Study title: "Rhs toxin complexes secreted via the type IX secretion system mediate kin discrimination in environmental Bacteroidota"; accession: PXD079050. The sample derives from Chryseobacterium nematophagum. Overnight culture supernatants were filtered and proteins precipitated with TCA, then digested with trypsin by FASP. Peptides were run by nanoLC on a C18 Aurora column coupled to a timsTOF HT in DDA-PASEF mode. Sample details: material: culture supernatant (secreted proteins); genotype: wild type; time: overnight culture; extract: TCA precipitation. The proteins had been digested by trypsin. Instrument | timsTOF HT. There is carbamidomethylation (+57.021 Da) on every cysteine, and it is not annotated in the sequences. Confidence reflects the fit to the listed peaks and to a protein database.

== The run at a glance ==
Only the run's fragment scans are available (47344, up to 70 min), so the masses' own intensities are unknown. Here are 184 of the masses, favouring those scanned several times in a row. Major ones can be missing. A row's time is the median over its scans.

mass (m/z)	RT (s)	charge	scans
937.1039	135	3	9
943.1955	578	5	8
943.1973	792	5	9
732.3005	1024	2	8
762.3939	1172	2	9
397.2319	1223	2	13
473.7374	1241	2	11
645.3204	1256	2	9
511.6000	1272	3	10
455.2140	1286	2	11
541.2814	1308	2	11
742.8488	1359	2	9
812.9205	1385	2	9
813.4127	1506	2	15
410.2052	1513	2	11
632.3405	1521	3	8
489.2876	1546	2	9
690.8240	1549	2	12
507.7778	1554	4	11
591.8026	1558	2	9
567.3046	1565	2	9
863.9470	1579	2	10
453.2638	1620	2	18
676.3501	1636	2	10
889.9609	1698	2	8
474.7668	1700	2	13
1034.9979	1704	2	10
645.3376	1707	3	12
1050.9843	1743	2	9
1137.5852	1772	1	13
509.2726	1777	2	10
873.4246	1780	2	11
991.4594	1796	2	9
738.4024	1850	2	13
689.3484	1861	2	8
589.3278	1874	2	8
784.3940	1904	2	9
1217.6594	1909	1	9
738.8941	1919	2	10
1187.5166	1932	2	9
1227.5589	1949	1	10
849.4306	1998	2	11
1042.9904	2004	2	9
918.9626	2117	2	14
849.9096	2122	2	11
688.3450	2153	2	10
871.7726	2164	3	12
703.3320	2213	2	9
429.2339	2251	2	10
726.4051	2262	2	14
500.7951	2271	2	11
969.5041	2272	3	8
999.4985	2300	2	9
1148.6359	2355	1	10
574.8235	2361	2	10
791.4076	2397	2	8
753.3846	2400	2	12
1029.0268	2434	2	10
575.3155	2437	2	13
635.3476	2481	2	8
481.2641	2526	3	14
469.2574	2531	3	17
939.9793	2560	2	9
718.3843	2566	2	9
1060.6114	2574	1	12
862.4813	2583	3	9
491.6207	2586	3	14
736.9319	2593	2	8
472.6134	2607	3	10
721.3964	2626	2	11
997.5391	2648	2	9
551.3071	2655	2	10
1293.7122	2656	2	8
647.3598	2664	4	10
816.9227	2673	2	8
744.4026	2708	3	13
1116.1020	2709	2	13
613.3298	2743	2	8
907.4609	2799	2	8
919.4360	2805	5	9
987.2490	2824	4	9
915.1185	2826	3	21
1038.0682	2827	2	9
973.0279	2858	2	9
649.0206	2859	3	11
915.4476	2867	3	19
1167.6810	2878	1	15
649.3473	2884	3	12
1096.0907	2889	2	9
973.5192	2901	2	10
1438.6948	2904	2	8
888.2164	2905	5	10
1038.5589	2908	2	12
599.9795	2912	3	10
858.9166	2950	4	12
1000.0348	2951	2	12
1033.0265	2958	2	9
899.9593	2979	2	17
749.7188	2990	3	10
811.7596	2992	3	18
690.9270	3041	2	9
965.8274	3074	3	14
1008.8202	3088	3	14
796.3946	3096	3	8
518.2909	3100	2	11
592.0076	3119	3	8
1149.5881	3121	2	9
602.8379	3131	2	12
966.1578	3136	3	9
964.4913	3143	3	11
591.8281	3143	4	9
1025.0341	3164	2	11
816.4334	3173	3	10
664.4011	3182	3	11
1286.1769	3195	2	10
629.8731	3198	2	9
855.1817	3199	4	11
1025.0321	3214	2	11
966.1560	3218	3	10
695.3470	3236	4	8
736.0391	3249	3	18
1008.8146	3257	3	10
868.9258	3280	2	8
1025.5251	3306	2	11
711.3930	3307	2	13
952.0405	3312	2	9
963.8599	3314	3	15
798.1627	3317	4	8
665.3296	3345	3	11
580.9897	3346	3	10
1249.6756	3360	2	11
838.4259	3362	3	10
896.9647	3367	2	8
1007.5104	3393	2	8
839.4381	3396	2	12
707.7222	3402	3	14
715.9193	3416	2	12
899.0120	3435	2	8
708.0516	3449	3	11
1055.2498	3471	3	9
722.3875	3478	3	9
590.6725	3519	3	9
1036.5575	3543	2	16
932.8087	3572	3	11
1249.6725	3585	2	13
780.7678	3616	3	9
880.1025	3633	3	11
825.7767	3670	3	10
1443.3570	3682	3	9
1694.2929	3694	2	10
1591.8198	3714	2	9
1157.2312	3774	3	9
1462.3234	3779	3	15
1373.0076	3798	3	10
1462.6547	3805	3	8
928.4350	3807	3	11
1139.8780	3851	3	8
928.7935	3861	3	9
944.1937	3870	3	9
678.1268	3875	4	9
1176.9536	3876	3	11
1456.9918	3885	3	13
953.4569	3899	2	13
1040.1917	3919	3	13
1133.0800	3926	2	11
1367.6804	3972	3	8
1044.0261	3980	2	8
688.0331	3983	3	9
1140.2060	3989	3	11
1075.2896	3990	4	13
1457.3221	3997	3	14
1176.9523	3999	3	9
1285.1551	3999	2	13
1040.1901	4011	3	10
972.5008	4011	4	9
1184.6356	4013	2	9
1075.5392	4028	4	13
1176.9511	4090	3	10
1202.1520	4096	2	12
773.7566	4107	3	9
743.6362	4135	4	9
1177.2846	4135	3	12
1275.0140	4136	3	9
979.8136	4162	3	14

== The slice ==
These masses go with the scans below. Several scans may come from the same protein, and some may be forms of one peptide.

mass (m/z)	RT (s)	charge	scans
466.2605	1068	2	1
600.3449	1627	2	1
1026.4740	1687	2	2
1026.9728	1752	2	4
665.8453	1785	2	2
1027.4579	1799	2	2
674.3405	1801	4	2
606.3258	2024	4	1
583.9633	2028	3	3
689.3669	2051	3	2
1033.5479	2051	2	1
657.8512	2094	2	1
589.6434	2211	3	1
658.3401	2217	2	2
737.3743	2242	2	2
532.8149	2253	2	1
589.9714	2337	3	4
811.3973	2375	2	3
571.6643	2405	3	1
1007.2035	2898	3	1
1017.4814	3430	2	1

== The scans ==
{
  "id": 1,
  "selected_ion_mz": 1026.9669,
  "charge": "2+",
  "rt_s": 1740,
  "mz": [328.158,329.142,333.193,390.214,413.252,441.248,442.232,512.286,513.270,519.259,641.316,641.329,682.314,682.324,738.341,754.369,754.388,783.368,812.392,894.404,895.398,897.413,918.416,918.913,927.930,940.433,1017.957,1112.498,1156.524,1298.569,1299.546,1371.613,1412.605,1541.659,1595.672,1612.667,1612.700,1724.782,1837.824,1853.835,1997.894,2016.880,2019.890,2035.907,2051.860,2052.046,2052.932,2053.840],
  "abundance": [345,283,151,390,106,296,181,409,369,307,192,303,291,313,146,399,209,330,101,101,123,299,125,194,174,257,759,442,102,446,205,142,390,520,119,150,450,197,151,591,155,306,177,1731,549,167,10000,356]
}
Best match: AQQIAQ[Deamidated]NGESQNTYEGWK (98%)
Source protein: DUF4835 family protein (D1632_01270, A0A3M7LD17)
Interpreted peaks:
m/z 328.158: b3
m/z 333.193: y2
m/z 390.214: y3
m/z 413.252: a4
m/z 441.248: b4
m/z 442.232: int. QIAQ[Deamidated]
m/z 512.286: b5
m/z 519.259: y4
m/z 641.329: b6
m/z 682.324: y5
m/z 738.341: b7-NH3
m/z 783.368: y6
m/z 812.392: b8
m/z 897.413: y7
m/z 918.416: y16-H2O++
m/z 918.913: y16-NH3++
m/z 1017.957: prec-H2O++
m/z 1112.498: y9
m/z 1156.524: b11
m/z 1298.569: y11
m/z 1371.613: b13
m/z 1412.605: y12
m/z 1541.659: y13
m/z 1595.672: y14-NH3
m/z 1612.700: y14
m/z 1853.835: y16
m/z 2052.932: prec

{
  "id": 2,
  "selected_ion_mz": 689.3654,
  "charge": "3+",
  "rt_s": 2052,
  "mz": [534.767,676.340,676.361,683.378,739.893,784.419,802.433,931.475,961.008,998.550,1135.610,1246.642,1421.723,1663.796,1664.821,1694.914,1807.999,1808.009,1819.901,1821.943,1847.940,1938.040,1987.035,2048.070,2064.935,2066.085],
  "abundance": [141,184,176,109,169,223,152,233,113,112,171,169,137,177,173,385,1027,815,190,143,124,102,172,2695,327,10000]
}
Best match: EELGKNILTHEDVDAAIAK (90%)
Source protein: Large ribosomal subunit protein bL21 (rplU, A0A3M7LDR0)
Interpreted peaks:
m/z 534.767: y10++
m/z 784.419: b7
m/z 802.433: y8
m/z 931.475: y9
m/z 998.550: b9
m/z 1135.610: b10
m/z 1246.642: b11-H2O
m/z 1664.821: b15
m/z 1694.914: y16
m/z 1807.999: y17
m/z 2066.085: prec

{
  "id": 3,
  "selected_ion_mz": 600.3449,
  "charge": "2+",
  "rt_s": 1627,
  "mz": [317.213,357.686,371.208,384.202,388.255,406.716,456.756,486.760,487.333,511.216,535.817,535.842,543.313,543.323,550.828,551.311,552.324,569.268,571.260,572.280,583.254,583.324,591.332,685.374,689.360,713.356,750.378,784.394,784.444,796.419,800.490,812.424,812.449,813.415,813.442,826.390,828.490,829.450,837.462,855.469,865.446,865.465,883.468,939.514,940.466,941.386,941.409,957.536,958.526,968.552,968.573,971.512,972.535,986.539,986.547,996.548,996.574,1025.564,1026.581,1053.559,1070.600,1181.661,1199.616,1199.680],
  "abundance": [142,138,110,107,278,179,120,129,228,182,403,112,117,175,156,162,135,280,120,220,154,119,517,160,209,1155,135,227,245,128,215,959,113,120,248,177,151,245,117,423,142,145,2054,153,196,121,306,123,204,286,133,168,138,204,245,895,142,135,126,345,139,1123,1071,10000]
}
Best match: ENREALVALGK (99%)
Source protein: Large ribosomal subunit protein bL21 (rplU, A0A3M7LDR0)
Interpreted peaks:
m/z 317.213: y3
m/z 388.255: y4
m/z 406.716: b7++
m/z 511.216: b4-H2O
m/z 535.817: y10++
m/z 583.254: b5-NH3
m/z 591.332: prec-H2O++
m/z 713.356: b6
m/z 800.490: y8
m/z 812.424: b7
m/z 855.469: a8
m/z 865.446: b8-H2O
m/z 883.468: b8
m/z 968.552: a9
m/z 996.548: b9
m/z 1053.559: b10
m/z 1199.680: prec

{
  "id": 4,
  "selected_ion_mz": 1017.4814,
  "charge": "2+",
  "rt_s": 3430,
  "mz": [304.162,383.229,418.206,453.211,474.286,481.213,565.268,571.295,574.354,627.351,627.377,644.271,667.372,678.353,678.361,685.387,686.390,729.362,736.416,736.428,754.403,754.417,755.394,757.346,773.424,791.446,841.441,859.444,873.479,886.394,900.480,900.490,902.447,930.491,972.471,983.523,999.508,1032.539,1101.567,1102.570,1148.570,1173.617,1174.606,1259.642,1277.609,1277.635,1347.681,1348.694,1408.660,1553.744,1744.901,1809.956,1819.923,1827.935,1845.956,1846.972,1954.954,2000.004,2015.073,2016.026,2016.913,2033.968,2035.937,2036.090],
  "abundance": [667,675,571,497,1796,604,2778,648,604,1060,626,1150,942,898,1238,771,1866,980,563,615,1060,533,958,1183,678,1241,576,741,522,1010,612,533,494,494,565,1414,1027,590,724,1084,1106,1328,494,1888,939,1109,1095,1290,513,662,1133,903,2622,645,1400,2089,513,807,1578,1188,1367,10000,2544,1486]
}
Best match: FGFEYIENENLIFNER (99%)
Source protein: DUF4835 family protein (D1632_01270, A0A3M7LD17)
Interpreted peaks:
m/z 304.162: y2
m/z 418.206: y3
m/z 453.211: a4
m/z 481.213: b4
m/z 565.268: y4
m/z 644.271: b5
m/z 678.353: y5
m/z 729.362: a6
m/z 757.346: b6
m/z 773.424: y6-H2O
m/z 791.446: y6
m/z 886.394: b7
m/z 1148.570: y9
m/z 1277.609: y10
m/z 1553.744: y12
m/z 2033.968: prec
Probably mixed in: SVTLGNLSSATTYYVWIR (2+, m/z 1016.03): b7 685.387, y5 736.416, b10 930.491, y8 1101.567, y10 1259.642

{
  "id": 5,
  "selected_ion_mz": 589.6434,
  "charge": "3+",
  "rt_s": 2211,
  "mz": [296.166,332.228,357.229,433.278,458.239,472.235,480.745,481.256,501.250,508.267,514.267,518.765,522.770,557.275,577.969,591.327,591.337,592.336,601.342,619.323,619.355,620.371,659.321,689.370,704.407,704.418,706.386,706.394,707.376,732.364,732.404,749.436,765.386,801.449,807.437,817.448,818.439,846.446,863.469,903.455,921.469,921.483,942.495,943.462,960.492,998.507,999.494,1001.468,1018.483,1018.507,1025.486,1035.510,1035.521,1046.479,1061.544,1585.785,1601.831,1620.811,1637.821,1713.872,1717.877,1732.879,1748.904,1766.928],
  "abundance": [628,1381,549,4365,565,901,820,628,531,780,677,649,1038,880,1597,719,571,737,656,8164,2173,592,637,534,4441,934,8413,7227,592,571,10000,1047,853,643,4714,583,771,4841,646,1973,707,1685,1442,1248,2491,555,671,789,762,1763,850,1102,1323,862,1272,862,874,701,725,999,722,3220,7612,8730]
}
Best match: SLRDFINNTSWTGKK (99%)
Source protein: DUF4835 family protein (D1632_01270, A0A3M7LD17)
Interpreted peaks:
m/z 332.228: y3
m/z 357.229: b3
m/z 433.278: y4
m/z 472.235: b8-NH3++
m/z 480.745: b8++
m/z 591.327: a5
m/z 601.342: y5-H2O
m/z 619.323: b5
m/z 619.355: y5
m/z 659.321: b11-NH3++
m/z 689.370: y6-NH3
m/z 704.407: a6
m/z 706.386: y6
m/z 732.404: b6
m/z 807.437: y7
m/z 846.446: b7
m/z 903.455: y8-H2O
m/z 921.483: y8
m/z 942.495: b8-H2O
m/z 943.462: b8-NH3
m/z 960.492: b8
m/z 1018.507: y9-NH3
m/z 1035.521: y9
m/z 1061.544: b9
m/z 1620.811: b14
m/z 1766.928: prec

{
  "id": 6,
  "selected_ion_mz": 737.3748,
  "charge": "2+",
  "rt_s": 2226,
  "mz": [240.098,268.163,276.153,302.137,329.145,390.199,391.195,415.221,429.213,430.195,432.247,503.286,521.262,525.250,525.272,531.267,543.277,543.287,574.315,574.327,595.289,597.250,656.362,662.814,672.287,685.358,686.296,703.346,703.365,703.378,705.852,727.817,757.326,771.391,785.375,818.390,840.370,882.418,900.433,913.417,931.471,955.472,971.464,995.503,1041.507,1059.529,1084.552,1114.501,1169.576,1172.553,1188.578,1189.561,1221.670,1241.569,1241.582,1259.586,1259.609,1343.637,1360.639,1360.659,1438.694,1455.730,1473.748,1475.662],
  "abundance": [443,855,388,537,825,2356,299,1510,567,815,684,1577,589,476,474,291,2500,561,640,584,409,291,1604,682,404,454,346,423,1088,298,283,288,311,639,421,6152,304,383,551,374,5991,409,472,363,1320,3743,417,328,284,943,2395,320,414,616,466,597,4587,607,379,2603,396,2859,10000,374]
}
Best match: ITAEQLDEAINEK (99%)
Source protein: Aminotransferase (D1632_09935, A0A3M7LAW1)
Interpreted peaks:
m/z 268.163: b3-H2O
m/z 276.153: y2
m/z 302.137: int. TAE
m/z 329.145: int. AEQ
m/z 390.199: y3
m/z 415.221: b4
m/z 430.195: int. TAEQ
m/z 503.286: y4
m/z 521.262: y9-H2O++
m/z 525.272: b5-H2O
m/z 543.277: b5
m/z 574.315: y5
m/z 656.362: b6
m/z 685.358: y6-H2O
m/z 703.365: y6
m/z 771.391: b7
m/z 818.390: y7
m/z 882.418: b8-H2O
m/z 900.433: b8
m/z 931.471: y8
m/z 971.464: b9
m/z 1041.507: y9-H2O
m/z 1059.529: y9
m/z 1084.552: b10
m/z 1188.578: y10
m/z 1241.582: y11-H2O
m/z 1259.609: y11
m/z 1343.637: y12-NH3
m/z 1360.659: y12
m/z 1473.748: prec

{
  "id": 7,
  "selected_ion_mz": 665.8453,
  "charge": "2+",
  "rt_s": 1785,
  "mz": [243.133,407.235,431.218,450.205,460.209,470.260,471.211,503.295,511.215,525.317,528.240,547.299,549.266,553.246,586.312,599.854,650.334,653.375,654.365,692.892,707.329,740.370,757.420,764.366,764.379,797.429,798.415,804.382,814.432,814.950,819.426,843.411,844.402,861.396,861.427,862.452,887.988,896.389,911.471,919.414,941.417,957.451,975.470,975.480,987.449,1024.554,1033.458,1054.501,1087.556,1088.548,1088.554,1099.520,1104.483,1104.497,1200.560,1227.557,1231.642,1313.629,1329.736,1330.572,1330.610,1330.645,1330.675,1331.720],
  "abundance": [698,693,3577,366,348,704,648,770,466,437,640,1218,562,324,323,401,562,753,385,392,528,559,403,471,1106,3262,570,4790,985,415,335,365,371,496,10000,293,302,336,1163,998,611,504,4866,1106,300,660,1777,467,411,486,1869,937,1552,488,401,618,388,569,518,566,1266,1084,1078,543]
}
Best match: EILNPNM[Oxidation]SQLR (99%)
Source protein: DUF4835 family protein (D1632_01270, A0A3M7LD17)
Interpreted peaks:
m/z 243.133: b2
m/z 431.218: y7++
m/z 470.260: b4
m/z 503.295: y4
m/z 650.334: y5
m/z 764.366: y6
m/z 797.429: y7-CH4SO
m/z 843.411: y7-H2O
m/z 844.402: y7-NH3
m/z 861.427: y7
m/z 911.471: y8-CH4SO
m/z 957.451: y8-H2O
m/z 975.470: y8
m/z 1024.554: y9-CH4SO
m/z 1088.554: y9
m/z 1330.675: prec
Probably mixed in: NLANDPCPAGFR (2+, m/z 666.31): b5 528.240, y5 547.299, y6 707.329, y7 804.382, y8 919.414, y9 1033.458, y10 1104.497

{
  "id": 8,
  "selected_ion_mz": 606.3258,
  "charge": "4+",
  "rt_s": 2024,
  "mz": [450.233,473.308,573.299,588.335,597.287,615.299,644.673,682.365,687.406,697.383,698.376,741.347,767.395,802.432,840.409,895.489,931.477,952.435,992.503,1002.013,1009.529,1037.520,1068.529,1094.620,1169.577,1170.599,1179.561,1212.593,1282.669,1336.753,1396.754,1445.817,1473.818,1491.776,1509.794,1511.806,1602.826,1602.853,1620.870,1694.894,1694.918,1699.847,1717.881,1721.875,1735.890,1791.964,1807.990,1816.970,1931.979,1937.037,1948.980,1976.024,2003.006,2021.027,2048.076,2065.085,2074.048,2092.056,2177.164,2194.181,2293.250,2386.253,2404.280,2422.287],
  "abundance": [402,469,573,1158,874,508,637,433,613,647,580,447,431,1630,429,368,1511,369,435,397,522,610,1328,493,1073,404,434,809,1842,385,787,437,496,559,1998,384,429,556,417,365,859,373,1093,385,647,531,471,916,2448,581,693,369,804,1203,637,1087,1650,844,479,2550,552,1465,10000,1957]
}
Relative to scan 2, this peptide measures about 356.20 Da heavier. Shared peaks include that scan's y8, y9, y16 and y17. Shifted by that mass: that scan's b15 to 2021.027 (b18 here).
Best match: EVKEELGKNILTHEDVDAAIAK (99%)
Source protein: Large ribosomal subunit protein bL21 (rplU, A0A3M7LDR0)
Interpreted peaks:
m/z 473.308: y5
m/z 588.335: y6
m/z 597.287: b5-H2O
m/z 615.299: b5
m/z 687.406: y7
m/z 698.376: y13++
m/z 767.395: b7-H2O
m/z 802.432: y8
m/z 895.489: b8-H2O
m/z 931.477: y9
m/z 1002.013: b18-H2O++
m/z 1009.529: b9-H2O
m/z 1037.520: b19-H2O++
m/z 1068.529: y10
m/z 1169.577: y11
m/z 1282.669: y12
m/z 1336.753: b12-H2O
m/z 1473.818: b13-H2O
m/z 1491.776: y14-H2O
m/z 1509.794: y14
m/z 1602.853: b14-H2O
m/z 1620.870: b14
m/z 1694.918: y16
m/z 1717.881: b15-H2O
m/z 1735.890: b15
m/z 1807.990: y17
m/z 1816.970: b16-H2O
m/z 1931.979: b17-H2O
m/z 1937.037: y18
m/z 2003.006: b18-H2O
m/z 2021.027: b18
m/z 2048.076: y19-H2O
m/z 2074.048: b19-H2O
m/z 2092.056: b19
m/z 2177.164: y20-NH3
m/z 2194.181: y20
m/z 2293.250: y21
m/z 2422.287: prec

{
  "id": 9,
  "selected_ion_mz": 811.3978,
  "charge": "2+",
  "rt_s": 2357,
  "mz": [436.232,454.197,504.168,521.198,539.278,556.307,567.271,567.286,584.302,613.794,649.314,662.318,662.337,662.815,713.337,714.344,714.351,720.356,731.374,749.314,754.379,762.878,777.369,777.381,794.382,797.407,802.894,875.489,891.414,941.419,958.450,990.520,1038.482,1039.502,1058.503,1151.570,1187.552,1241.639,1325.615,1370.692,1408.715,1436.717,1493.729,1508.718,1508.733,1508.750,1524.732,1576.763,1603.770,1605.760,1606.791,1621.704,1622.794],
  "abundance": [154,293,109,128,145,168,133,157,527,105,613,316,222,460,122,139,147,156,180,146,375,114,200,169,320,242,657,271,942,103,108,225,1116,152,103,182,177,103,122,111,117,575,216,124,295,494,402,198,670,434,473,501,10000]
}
Best match: AGLDNLFNQDQTSAK (90%)
Source protein: DUF4835 family protein (D1632_01270, A0A3M7LD17)
Interpreted peaks:
m/z 454.197: b5-NH3
m/z 556.307: a6
m/z 567.271: b6-NH3
m/z 567.286: y10-H2O++
m/z 584.302: b6
m/z 649.314: y6
m/z 714.344: b7-NH3
m/z 731.374: b7
m/z 777.369: y7
m/z 891.414: y8
m/z 1038.482: y9
m/z 1151.570: y10
m/z 1493.729: y13

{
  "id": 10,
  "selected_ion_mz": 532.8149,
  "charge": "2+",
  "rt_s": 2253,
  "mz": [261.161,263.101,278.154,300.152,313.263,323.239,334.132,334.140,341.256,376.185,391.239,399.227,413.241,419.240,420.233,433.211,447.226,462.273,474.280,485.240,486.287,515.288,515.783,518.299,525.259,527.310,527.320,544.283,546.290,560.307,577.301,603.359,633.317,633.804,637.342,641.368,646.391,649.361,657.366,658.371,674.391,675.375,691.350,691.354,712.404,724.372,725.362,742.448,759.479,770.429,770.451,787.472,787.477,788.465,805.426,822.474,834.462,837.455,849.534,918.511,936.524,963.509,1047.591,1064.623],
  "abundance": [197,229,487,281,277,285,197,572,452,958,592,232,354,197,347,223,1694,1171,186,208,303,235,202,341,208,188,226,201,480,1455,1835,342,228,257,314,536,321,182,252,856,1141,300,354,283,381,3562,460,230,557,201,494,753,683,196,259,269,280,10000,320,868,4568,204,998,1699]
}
Best match: KVIFDALMK (99%)
Source protein: DUF4835 family protein (D1632_01270, A0A3M7LD17)
Interpreted peaks:
m/z 261.161: int. IF
m/z 263.101: int. FD
m/z 278.154: y2
m/z 313.263: a3
m/z 323.239: b3-H2O
m/z 334.140: int. FDA
m/z 341.256: b3
m/z 376.185: int. IFD
m/z 391.239: y3
m/z 447.226: int. IFDA
m/z 462.273: y4
m/z 577.301: y5
m/z 603.359: b5
m/z 646.391: a6
m/z 657.366: b6-NH3
m/z 674.391: b6
m/z 724.372: y6
m/z 759.479: a7
m/z 770.451: b7-NH3
m/z 787.472: b7
m/z 837.455: y7
m/z 918.511: b8
m/z 936.524: y8
m/z 1064.623: prec

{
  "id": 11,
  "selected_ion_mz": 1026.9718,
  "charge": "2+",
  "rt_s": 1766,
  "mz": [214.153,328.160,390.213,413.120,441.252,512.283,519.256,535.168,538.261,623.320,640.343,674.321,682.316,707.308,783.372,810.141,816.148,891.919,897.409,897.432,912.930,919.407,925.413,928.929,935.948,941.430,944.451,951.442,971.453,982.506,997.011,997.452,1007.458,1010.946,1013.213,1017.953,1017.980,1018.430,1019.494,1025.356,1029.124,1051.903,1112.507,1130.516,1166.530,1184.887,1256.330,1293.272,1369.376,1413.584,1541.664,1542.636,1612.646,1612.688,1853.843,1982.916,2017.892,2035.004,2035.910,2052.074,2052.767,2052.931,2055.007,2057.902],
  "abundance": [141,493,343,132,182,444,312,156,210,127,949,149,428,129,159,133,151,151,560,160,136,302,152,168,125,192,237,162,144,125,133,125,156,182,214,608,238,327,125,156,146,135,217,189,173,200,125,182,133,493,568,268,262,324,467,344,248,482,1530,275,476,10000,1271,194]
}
The same precursor as scan 1 and at about the same time. A modification may sit on another residue here, which would move the fragments between the two sites. The peaks in common include scan 1's y4, y5, y6, y7, y9, y13, y14 and y16.
Best match: AQQIAQN[Deamidated]GESQNTYEGWK (95%)
Source protein: DUF4835 family protein (D1632_01270, A0A3M7LD17)
Interpreted peaks:
m/z 328.160: b3
m/z 390.213: y3
m/z 441.252: b4
m/z 512.283: b5
m/z 519.256: y4
m/z 623.320: b6-NH3
m/z 640.343: b6
m/z 682.316: y5
m/z 707.308: y12++
m/z 783.372: y6
m/z 897.409: y7
m/z 941.430: b9
m/z 1007.458: y8-H2O
m/z 1017.953: prec-H2O++
m/z 1112.507: y9
m/z 1413.584: y12
m/z 1541.664: y13
m/z 1612.688: y14
m/z 1853.843: y16
m/z 2052.931: prec

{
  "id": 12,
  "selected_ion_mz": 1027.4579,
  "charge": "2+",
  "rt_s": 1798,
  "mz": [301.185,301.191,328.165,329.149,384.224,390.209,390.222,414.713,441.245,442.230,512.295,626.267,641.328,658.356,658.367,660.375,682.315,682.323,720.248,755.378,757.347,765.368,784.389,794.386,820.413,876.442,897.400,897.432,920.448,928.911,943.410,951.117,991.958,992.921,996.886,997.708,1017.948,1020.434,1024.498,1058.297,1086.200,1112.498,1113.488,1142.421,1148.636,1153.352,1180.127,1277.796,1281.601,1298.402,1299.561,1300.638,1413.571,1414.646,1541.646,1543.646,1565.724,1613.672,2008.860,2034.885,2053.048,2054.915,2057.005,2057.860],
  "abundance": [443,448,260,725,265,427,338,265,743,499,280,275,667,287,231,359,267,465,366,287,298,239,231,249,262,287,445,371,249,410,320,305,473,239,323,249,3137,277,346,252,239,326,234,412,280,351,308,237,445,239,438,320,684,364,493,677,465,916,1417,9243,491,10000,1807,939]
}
Best match: AQQ[Deamidated]IAQNGESQ[Deamidated]NTYEGWK (25%); or AQ[Deamidated]QIAQNGESQ[Deamidated]NTYEGWK (25%); or AQQIAQ[Deamidated]NGESQ[Deamidated]NTYEGWK (25%)
Positional isomers that this scan does not fully resolve.
Source protein: DUF4835 family protein (D1632_01270, A0A3M7LD17), if the peptide is right
Interpreted peaks, assuming the first:
m/z 329.149: b3
m/z 390.209: y3
m/z 442.230: b4
m/z 641.328: b6
m/z 682.323: y5
m/z 755.378: b7
m/z 765.368: y6-H2O
m/z 794.386: b8-H2O
m/z 897.400: y7
m/z 991.958: y17++
m/z 1113.488: y9
m/z 1299.561: y11
m/z 1413.571: y12
m/z 1541.646: y13

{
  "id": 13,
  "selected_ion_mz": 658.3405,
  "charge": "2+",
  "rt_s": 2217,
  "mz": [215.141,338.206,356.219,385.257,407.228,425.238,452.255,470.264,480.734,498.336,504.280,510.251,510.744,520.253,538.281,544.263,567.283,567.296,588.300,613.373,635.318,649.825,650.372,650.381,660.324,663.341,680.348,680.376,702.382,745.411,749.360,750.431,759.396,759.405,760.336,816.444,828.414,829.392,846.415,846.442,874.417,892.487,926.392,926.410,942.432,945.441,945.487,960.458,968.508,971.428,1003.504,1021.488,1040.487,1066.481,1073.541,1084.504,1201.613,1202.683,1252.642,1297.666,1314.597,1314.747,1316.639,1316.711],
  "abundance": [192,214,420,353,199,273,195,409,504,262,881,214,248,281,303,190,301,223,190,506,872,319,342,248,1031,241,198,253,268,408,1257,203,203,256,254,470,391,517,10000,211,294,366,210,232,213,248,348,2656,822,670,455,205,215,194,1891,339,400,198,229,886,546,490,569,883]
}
Compared with scan 7, this peptide measures about 15.01 Da lighter. Recurring here: that scan's b4. Moved by the same mass: scan 7's y5 to 635.318, y6 to 749.360, y7 to 846.415, y8 to 960.458, y9 to 1073.541.
Best match: EILNPNMSQ[Deamidated]LR (95%)
Source protein: DUF4835 family protein (D1632_01270, A0A3M7LD17)
Interpreted peaks:
m/z 215.141: a2
m/z 338.206: b3-H2O
m/z 356.219: b3
m/z 452.255: b4-H2O
m/z 470.264: b4
m/z 480.734: y8++
m/z 504.280: y4
m/z 635.318: y5
m/z 649.825: prec-NH3++
m/z 663.341: b6-H2O
m/z 749.360: y6
m/z 828.414: y7-H2O
m/z 829.392: y7-NH3
m/z 846.415: y7
m/z 960.458: y8
m/z 1073.541: y9

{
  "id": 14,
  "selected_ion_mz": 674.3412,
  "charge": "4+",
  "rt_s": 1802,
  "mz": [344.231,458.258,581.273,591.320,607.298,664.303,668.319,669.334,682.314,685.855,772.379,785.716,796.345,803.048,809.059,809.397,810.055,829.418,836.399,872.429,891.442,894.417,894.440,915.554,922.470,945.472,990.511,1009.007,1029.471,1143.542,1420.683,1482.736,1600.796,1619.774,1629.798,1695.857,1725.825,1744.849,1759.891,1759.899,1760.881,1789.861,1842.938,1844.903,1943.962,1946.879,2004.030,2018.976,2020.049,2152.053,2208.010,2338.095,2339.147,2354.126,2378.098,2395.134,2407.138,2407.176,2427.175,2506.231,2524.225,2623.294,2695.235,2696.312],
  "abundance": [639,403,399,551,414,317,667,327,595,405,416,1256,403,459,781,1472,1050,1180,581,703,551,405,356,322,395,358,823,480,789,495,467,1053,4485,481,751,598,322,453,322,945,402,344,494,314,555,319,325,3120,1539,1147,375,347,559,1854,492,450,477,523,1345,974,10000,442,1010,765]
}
Best match: AVVASDHATVNFGEDHELNYHLKK (99%)
Source protein: Large ribosomal subunit protein bL21 (rplU, A0A3M7LDR0)
Interpreted peaks:
m/z 591.320: y9++
m/z 809.059: y21+++
m/z 809.397: y21+++ isotope
m/z 872.429: y14++
m/z 915.554: y7
m/z 1482.736: y12
m/z 1629.798: y13
m/z 1725.825: y14-H2O
m/z 1842.938: y15
m/z 1943.962: y16
m/z 2152.053: y18
m/z 2354.126: y20
m/z 2407.138: y21-H2O
m/z 2506.231: y22-H2O
m/z 2524.225: y22
m/z 2623.294: y23

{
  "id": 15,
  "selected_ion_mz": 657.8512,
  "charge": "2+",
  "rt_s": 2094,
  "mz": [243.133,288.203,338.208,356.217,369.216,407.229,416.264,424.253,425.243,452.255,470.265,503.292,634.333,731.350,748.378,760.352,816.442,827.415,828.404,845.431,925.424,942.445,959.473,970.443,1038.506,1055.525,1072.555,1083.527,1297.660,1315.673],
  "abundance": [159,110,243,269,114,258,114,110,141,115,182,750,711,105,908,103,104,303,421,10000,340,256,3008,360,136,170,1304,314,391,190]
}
Compared with scan 13, the neutral mass is about 0.98 Da lighter. The peaks in common include scan 13's b3 and b4. Shifted by that mass: scan 13's y4 to 503.292, y5 to 634.333, y6 to 748.378, y7 to 845.431, y8 to 959.473.
Best match: EILNPNMSQLR (99%)
Source protein: DUF4835 family protein (D1632_01270, A0A3M7LD17)
Interpreted peaks:
m/z 243.133: b2
m/z 288.203: y2
m/z 338.208: b3-H2O
m/z 356.217: b3
m/z 416.264: y3
m/z 452.255: b4-H2O
m/z 470.265: b4
m/z 503.292: y4
m/z 634.333: y5
m/z 731.350: y6-NH3
m/z 748.378: y6
m/z 827.415: y7-H2O
m/z 828.404: y7-NH3
m/z 845.431: y7
m/z 942.445: y8-NH3
m/z 959.473: y8
m/z 1055.525: y9-NH3
m/z 1072.555: y9

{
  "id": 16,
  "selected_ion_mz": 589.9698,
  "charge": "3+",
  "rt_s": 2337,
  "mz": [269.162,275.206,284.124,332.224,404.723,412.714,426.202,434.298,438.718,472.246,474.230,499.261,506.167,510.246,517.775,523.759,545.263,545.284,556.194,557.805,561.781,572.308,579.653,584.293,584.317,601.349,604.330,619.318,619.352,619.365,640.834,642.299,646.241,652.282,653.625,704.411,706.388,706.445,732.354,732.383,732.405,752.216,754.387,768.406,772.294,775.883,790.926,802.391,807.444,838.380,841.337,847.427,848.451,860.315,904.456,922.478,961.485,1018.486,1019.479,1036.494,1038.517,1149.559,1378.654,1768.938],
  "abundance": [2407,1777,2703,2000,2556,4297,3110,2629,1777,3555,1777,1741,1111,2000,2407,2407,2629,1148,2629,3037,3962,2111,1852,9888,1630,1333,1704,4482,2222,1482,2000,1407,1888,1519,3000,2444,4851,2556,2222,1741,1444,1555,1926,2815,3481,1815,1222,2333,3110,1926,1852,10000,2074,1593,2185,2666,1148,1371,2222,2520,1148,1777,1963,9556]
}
Compared with scan 5, the neutral mass is about 0.98 Da heavier. The peaks in common include scan 5's b5, b6, y3, y5, y6 and y7. Moved by the same mass: that scan's b7 to 847.427, b8 to 961.485, y9 to 1036.494.
Best match: SLRDFIN[Deamidated]NTSWTGKK (98%)
Source protein: DUF4835 family protein (D1632_01270, A0A3M7LD17)
Interpreted peaks:
m/z 275.206: y2
m/z 332.224: y3
m/z 472.246: b4
m/z 510.246: y9-NH3++
m/z 584.293: prec-NH3+++
m/z 601.349: y5-H2O
m/z 619.318: b5
m/z 619.352: y5
m/z 704.411: a6
m/z 706.388: y6
m/z 732.405: b6
m/z 775.883: y13-NH3++
m/z 802.391: b14-H2O++
m/z 807.444: y7
m/z 847.427: b7
m/z 904.456: y8-NH3
m/z 961.485: b8
m/z 1018.486: y9-H2O
m/z 1019.479: y9-NH3
m/z 1036.494: y9
m/z 1149.559: b10

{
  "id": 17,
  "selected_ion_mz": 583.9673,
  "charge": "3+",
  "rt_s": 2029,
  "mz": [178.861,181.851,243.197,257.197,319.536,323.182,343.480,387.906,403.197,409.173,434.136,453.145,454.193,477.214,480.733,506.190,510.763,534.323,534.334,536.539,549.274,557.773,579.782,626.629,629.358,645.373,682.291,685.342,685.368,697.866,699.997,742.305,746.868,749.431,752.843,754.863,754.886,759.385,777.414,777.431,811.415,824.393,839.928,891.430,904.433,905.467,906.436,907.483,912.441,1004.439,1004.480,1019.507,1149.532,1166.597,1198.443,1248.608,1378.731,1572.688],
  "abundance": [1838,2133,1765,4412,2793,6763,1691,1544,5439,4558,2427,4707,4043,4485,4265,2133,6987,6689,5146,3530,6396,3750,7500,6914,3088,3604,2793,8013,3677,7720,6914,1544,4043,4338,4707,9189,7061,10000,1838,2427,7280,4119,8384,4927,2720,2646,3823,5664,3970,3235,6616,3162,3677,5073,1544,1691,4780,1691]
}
Relative to scan 9, this peptide measures about 128.10 Da heavier. Shifted by that mass: that scan's y6 to 777.414 (y7 here), y7 to 905.467 (y8 here), y8 to 1019.507 (y9 here), y9 to 1166.597 (y10 here).
Best match: AGLDNLFNQDQTSAKK (99%)
Source protein: DUF4835 family protein (D1632_01270, A0A3M7LD17)
Interpreted peaks:
m/z 257.197: y2-H2O
m/z 323.182: y6-NH3++
m/z 454.193: b5-NH3
m/z 534.323: y5
m/z 754.863: y13++
m/z 759.385: y7-H2O
m/z 777.414: y7
m/z 811.415: y14++
m/z 839.928: y15++
m/z 905.467: y8
m/z 1019.507: y9
m/z 1149.532: y10-NH3
m/z 1166.597: y10

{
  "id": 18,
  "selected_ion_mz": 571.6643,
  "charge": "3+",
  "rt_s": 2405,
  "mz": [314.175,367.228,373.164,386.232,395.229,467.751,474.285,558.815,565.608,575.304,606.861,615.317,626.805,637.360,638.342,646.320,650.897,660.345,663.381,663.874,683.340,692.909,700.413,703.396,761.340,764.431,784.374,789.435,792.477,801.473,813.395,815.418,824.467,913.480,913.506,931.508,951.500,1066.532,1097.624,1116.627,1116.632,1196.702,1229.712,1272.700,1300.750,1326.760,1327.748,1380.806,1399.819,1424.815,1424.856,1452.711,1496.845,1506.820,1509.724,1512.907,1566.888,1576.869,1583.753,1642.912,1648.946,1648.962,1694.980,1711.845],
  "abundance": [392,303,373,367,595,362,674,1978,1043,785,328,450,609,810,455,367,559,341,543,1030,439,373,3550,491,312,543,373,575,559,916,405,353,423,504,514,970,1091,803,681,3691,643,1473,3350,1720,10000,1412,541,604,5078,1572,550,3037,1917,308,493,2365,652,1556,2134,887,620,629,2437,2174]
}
Best match: EALVALGKEVKEELGK (99%)
Source protein: Large ribosomal subunit protein bL21 (rplU, A0A3M7LDR0)
Interpreted peaks:
m/z 314.175: b3
m/z 395.229: b4-H2O
m/z 558.815: y10++
m/z 575.304: y5
m/z 700.413: y13++
m/z 703.396: y6
m/z 792.477: y15++
m/z 913.506: y8-H2O
m/z 931.508: y8
m/z 1116.627: y10
m/z 1229.712: y11
m/z 1300.750: y12
m/z 1399.819: y13
m/z 1512.907: y14
m/z 1566.888: b15

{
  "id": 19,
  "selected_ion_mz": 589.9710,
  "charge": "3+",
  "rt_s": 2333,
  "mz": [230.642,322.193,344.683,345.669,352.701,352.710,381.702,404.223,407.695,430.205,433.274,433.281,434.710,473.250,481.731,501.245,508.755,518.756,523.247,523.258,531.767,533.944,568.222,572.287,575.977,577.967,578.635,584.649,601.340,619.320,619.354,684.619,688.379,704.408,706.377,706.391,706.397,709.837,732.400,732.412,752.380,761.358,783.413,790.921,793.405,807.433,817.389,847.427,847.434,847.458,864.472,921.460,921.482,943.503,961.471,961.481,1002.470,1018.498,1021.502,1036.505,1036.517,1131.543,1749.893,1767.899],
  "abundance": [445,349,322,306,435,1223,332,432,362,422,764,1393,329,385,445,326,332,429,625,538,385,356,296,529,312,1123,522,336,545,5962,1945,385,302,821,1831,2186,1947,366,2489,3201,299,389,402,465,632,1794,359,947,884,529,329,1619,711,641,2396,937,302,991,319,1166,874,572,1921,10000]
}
The same precursor as scan 16 and at about the same time. Recurring here: that scan's b5, b6, b7, b8, y5, y6, y7 and y9.
Best match: SLRDFIN[Deamidated]NTSWTGKK (98%)
Source protein: DUF4835 family protein (D1632_01270, A0A3M7LD17)
Interpreted peaks:
m/z 404.223: y7++
m/z 433.274: y4
m/z 473.250: int. WTGK
m/z 518.756: y9++
m/z 523.247: b9-NH3++
m/z 531.767: b9++
m/z 601.340: y5-H2O
m/z 619.320: b5
m/z 619.354: y5
m/z 688.379: y6-H2O
m/z 704.408: a6
m/z 706.391: y6
m/z 709.837: b12-H2O++
m/z 732.400: b6
m/z 807.433: y7
m/z 847.434: b7
m/z 921.482: y8
m/z 961.471: b8
m/z 1018.498: y9-H2O
m/z 1036.505: y9
m/z 1131.543: b10-H2O
m/z 1767.899: prec

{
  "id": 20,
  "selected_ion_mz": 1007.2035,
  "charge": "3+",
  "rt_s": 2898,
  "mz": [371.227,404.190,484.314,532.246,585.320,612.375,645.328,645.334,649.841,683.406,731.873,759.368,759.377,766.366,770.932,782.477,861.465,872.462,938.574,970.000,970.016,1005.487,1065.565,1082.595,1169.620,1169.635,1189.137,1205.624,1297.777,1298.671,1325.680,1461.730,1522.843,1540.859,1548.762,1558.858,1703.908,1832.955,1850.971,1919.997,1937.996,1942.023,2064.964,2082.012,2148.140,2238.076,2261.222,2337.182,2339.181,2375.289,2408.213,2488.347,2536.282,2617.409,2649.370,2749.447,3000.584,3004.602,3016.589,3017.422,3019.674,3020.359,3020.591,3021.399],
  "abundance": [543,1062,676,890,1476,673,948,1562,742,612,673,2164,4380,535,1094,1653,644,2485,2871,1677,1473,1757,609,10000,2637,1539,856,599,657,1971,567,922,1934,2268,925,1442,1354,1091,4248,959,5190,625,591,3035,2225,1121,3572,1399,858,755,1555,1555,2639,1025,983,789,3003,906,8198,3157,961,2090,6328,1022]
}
Best match: GTIVIQAVRPVYSSSYESPLINLQDNR (99%)
Source protein: DUF4835 family protein (D1632_01270, A0A3M7LD17)
Interpreted peaks:
m/z 371.227: b4
m/z 404.190: y3
m/z 484.314: b5
m/z 532.246: y4
m/z 585.320: y10++
m/z 612.375: b6
m/z 645.334: y5
m/z 649.841: y11++
m/z 683.406: b7
m/z 759.377: y6
m/z 766.366: y13-NH3++
m/z 770.932: b15-H2O++
m/z 782.477: b8
m/z 861.465: b16++
m/z 872.462: y7
m/z 938.574: b9
m/z 1065.565: y9-NH3
m/z 1082.595: y9
m/z 1169.620: y10
m/z 1297.777: b12
m/z 1298.671: y11
m/z 1461.730: y12
m/z 1540.859: b15-H2O
m/z 1548.762: y13
m/z 1558.858: b15
m/z 1703.908: b16-H2O
m/z 1832.955: b17-H2O
m/z 1850.971: b17
m/z 1919.997: b18-H2O
m/z 1937.996: b18
m/z 2064.964: y18-NH3
m/z 2082.012: y18
m/z 2148.140: b20
m/z 2261.222: b21
m/z 2337.182: y20
m/z 2375.289: b22
m/z 2408.213: y21
m/z 2488.347: b23
m/z 2536.282: y22
m/z 2649.370: y23

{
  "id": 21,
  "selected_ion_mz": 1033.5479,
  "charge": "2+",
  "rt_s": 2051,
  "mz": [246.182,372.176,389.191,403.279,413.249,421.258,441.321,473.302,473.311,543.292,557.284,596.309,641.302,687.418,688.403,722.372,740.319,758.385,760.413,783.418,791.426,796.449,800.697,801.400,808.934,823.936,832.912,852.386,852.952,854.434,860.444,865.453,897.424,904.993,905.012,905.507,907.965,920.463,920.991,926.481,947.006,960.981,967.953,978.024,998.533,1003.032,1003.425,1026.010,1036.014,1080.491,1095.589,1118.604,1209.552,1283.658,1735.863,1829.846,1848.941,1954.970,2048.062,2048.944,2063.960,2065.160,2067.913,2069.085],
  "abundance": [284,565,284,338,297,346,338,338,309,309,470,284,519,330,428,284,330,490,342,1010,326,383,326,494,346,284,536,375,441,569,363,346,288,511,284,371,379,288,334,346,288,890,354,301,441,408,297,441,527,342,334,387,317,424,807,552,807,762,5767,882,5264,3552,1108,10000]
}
Best match: EELGKNILTHEDVDAAIAK (90%)
Source protein: Large ribosomal subunit protein bL21 (rplU, A0A3M7LDR0)
Interpreted peaks:
m/z 372.176: b3
m/z 473.311: y5
m/z 557.284: b5
m/z 832.912: b15++
m/z 998.533: b9
m/z 1118.604: b10-NH3
m/z 1735.863: b16
m/z 1848.941: b17

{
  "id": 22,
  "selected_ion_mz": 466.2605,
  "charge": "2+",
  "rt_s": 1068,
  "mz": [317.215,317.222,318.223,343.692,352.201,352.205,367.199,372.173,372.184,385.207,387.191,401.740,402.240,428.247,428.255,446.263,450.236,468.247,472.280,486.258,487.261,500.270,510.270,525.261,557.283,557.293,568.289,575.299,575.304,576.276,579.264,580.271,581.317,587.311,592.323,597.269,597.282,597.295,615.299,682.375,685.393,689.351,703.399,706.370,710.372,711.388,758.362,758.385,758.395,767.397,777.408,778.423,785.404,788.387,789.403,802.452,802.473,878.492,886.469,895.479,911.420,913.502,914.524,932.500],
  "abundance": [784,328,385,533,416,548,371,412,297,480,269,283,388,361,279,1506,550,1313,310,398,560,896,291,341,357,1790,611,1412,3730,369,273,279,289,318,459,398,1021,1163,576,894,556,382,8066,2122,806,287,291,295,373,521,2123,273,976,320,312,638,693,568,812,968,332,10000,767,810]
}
Relative to scan 18, this peptide measures about 781.46 Da lighter. Recurring here: scan 18's y5 and y6. Shifted by that mass, divided by the ion's charge: scan 18's y15++ to 401.740 (y7++ here).
Best match: EVKEELGK (99%)
Source protein: Large ribosomal subunit protein bL21 (rplU, A0A3M7LDR0)
Interpreted peaks:
m/z 317.215: y3
m/z 343.692: y6-NH3++
m/z 352.205: y6++
m/z 387.191: int. KEE
m/z 401.740: y7++
m/z 428.247: y4-H2O
m/z 446.263: y4
m/z 468.247: b4-H2O
m/z 486.258: b4
m/z 500.270: int. KEEL
m/z 557.293: y5-H2O
m/z 575.304: y5
m/z 597.282: b5-H2O
m/z 615.299: b5
m/z 685.393: y6-H2O
m/z 703.399: y6
m/z 710.372: b6-H2O
m/z 767.397: b7-H2O
m/z 785.404: b7
m/z 802.473: y7

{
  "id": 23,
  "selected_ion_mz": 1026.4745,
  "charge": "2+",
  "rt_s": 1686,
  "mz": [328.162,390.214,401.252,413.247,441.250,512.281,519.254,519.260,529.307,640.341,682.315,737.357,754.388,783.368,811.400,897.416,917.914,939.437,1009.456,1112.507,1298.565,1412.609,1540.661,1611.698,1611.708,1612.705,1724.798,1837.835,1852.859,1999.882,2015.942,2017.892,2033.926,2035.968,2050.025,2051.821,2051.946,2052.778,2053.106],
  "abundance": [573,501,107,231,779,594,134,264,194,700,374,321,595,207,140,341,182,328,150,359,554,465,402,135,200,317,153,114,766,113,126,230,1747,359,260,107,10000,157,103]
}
Compared with scan 1, this peptide measures about 0.98 Da lighter. Shared peaks include that scan's y3, y4, y5, y6, y7, y9, y11 and y12. Moved by the same mass: scan 1's b6 to 640.341, b8 to 811.400, y13 to 1540.661, y14 to 1611.708, y16 to 1852.859.
Best match: AQQIAQNGESQNTYEGWK (99%)
Source protein: DUF4835 family protein (D1632_01270, A0A3M7LD17)
Interpreted peaks:
m/z 328.162: b3
m/z 390.214: y3
m/z 441.250: b4
m/z 512.281: b5
m/z 519.254: y4
m/z 640.341: b6
m/z 682.315: y5
m/z 737.357: b7-NH3
m/z 754.388: b7
m/z 783.368: y6
m/z 811.400: b8
m/z 897.416: y7
m/z 917.914: y16-H2O++
m/z 1009.456: b10-H2O
m/z 1112.507: y9
m/z 1298.565: y11
m/z 1412.609: y12
m/z 1540.661: y13
m/z 1611.708: y14
m/z 1612.705: y14 isotope
m/z 1724.798: y15
m/z 1852.859: y16
m/z 2051.946: prec

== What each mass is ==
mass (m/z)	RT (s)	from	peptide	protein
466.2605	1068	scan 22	EVKEELGK	rplU
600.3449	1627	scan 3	ENREALVALGK	rplU
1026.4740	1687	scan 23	AQQIAQNGESQNTYEGWK	DUF4835 family protein (A0A3M7LD17)
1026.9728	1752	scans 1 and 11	AQQIAQ[Deamidated]NGESQNTYEGWK	DUF4835 family protein (A0A3M7LD17)
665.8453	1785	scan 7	EILNPNM[Oxidation]SQLR	DUF4835 family protein (A0A3M7LD17)
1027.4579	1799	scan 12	AQQ[Deamidated]IAQNGESQ[Deamidated]NTYEGWK (only a guess)	DUF4835 family protein (A0A3M7LD17), if the peptide is right
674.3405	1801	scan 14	AVVASDHATVNFGEDHELNYHLKK	rplU
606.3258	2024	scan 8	EVKEELGKNILTHEDVDAAIAK	rplU
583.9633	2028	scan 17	AGLDNLFNQDQTSAKK	DUF4835 family protein (A0A3M7LD17)
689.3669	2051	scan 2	EELGKNILTHEDVDAAIAK	rplU
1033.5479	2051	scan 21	EELGKNILTHEDVDAAIAK	rplU
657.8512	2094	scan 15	EILNPNMSQLR	DUF4835 family protein (A0A3M7LD17)
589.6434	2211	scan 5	SLRDFINNTSWTGKK	DUF4835 family protein (A0A3M7LD17)
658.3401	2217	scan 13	EILNPNMSQ[Deamidated]LR	DUF4835 family protein (A0A3M7LD17)
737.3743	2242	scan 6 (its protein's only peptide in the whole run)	ITAEQLDEAINEK	Aminotransferase (A0A3M7LAW1) (rests on one peptide)
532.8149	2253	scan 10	KVIFDALMK	DUF4835 family protein (A0A3M7LD17)
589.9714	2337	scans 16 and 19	SLRDFIN[Deamidated]NTSWTGKK	DUF4835 family protein (A0A3M7LD17)
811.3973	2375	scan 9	AGLDNLFNQDQTSAK	DUF4835 family protein (A0A3M7LD17)
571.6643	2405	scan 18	EALVALGKEVKEELGK	rplU
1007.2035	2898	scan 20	GTIVIQAVRPVYSSSYESPLINLQDNR	DUF4835 family protein (A0A3M7LD17)
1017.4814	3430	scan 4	FGFEYIENENLIFNER	DUF4835 family protein (A0A3M7LD17)

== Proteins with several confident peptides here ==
- Scans 1, 4, 5, 7, 9, 10, 11, 13, 15, 16, 17, 19, 20 and 23: 8 peptides of DUF4835 family protein (D1632_01270, A0A3M7LD17). These scans cover residues 47-61, 86-128, 166-183, 197-207 and 216-239 of its 300 residues. Scan 12 may belong here too.
- Scans 2, 3, 8, 14, 18, 21 and 22: 6 peptides of Large ribosomal subunit protein bL21 (rplU, A0A3M7LDR0). These scans cover residues 117-140 and 148-180 of its 190 residues.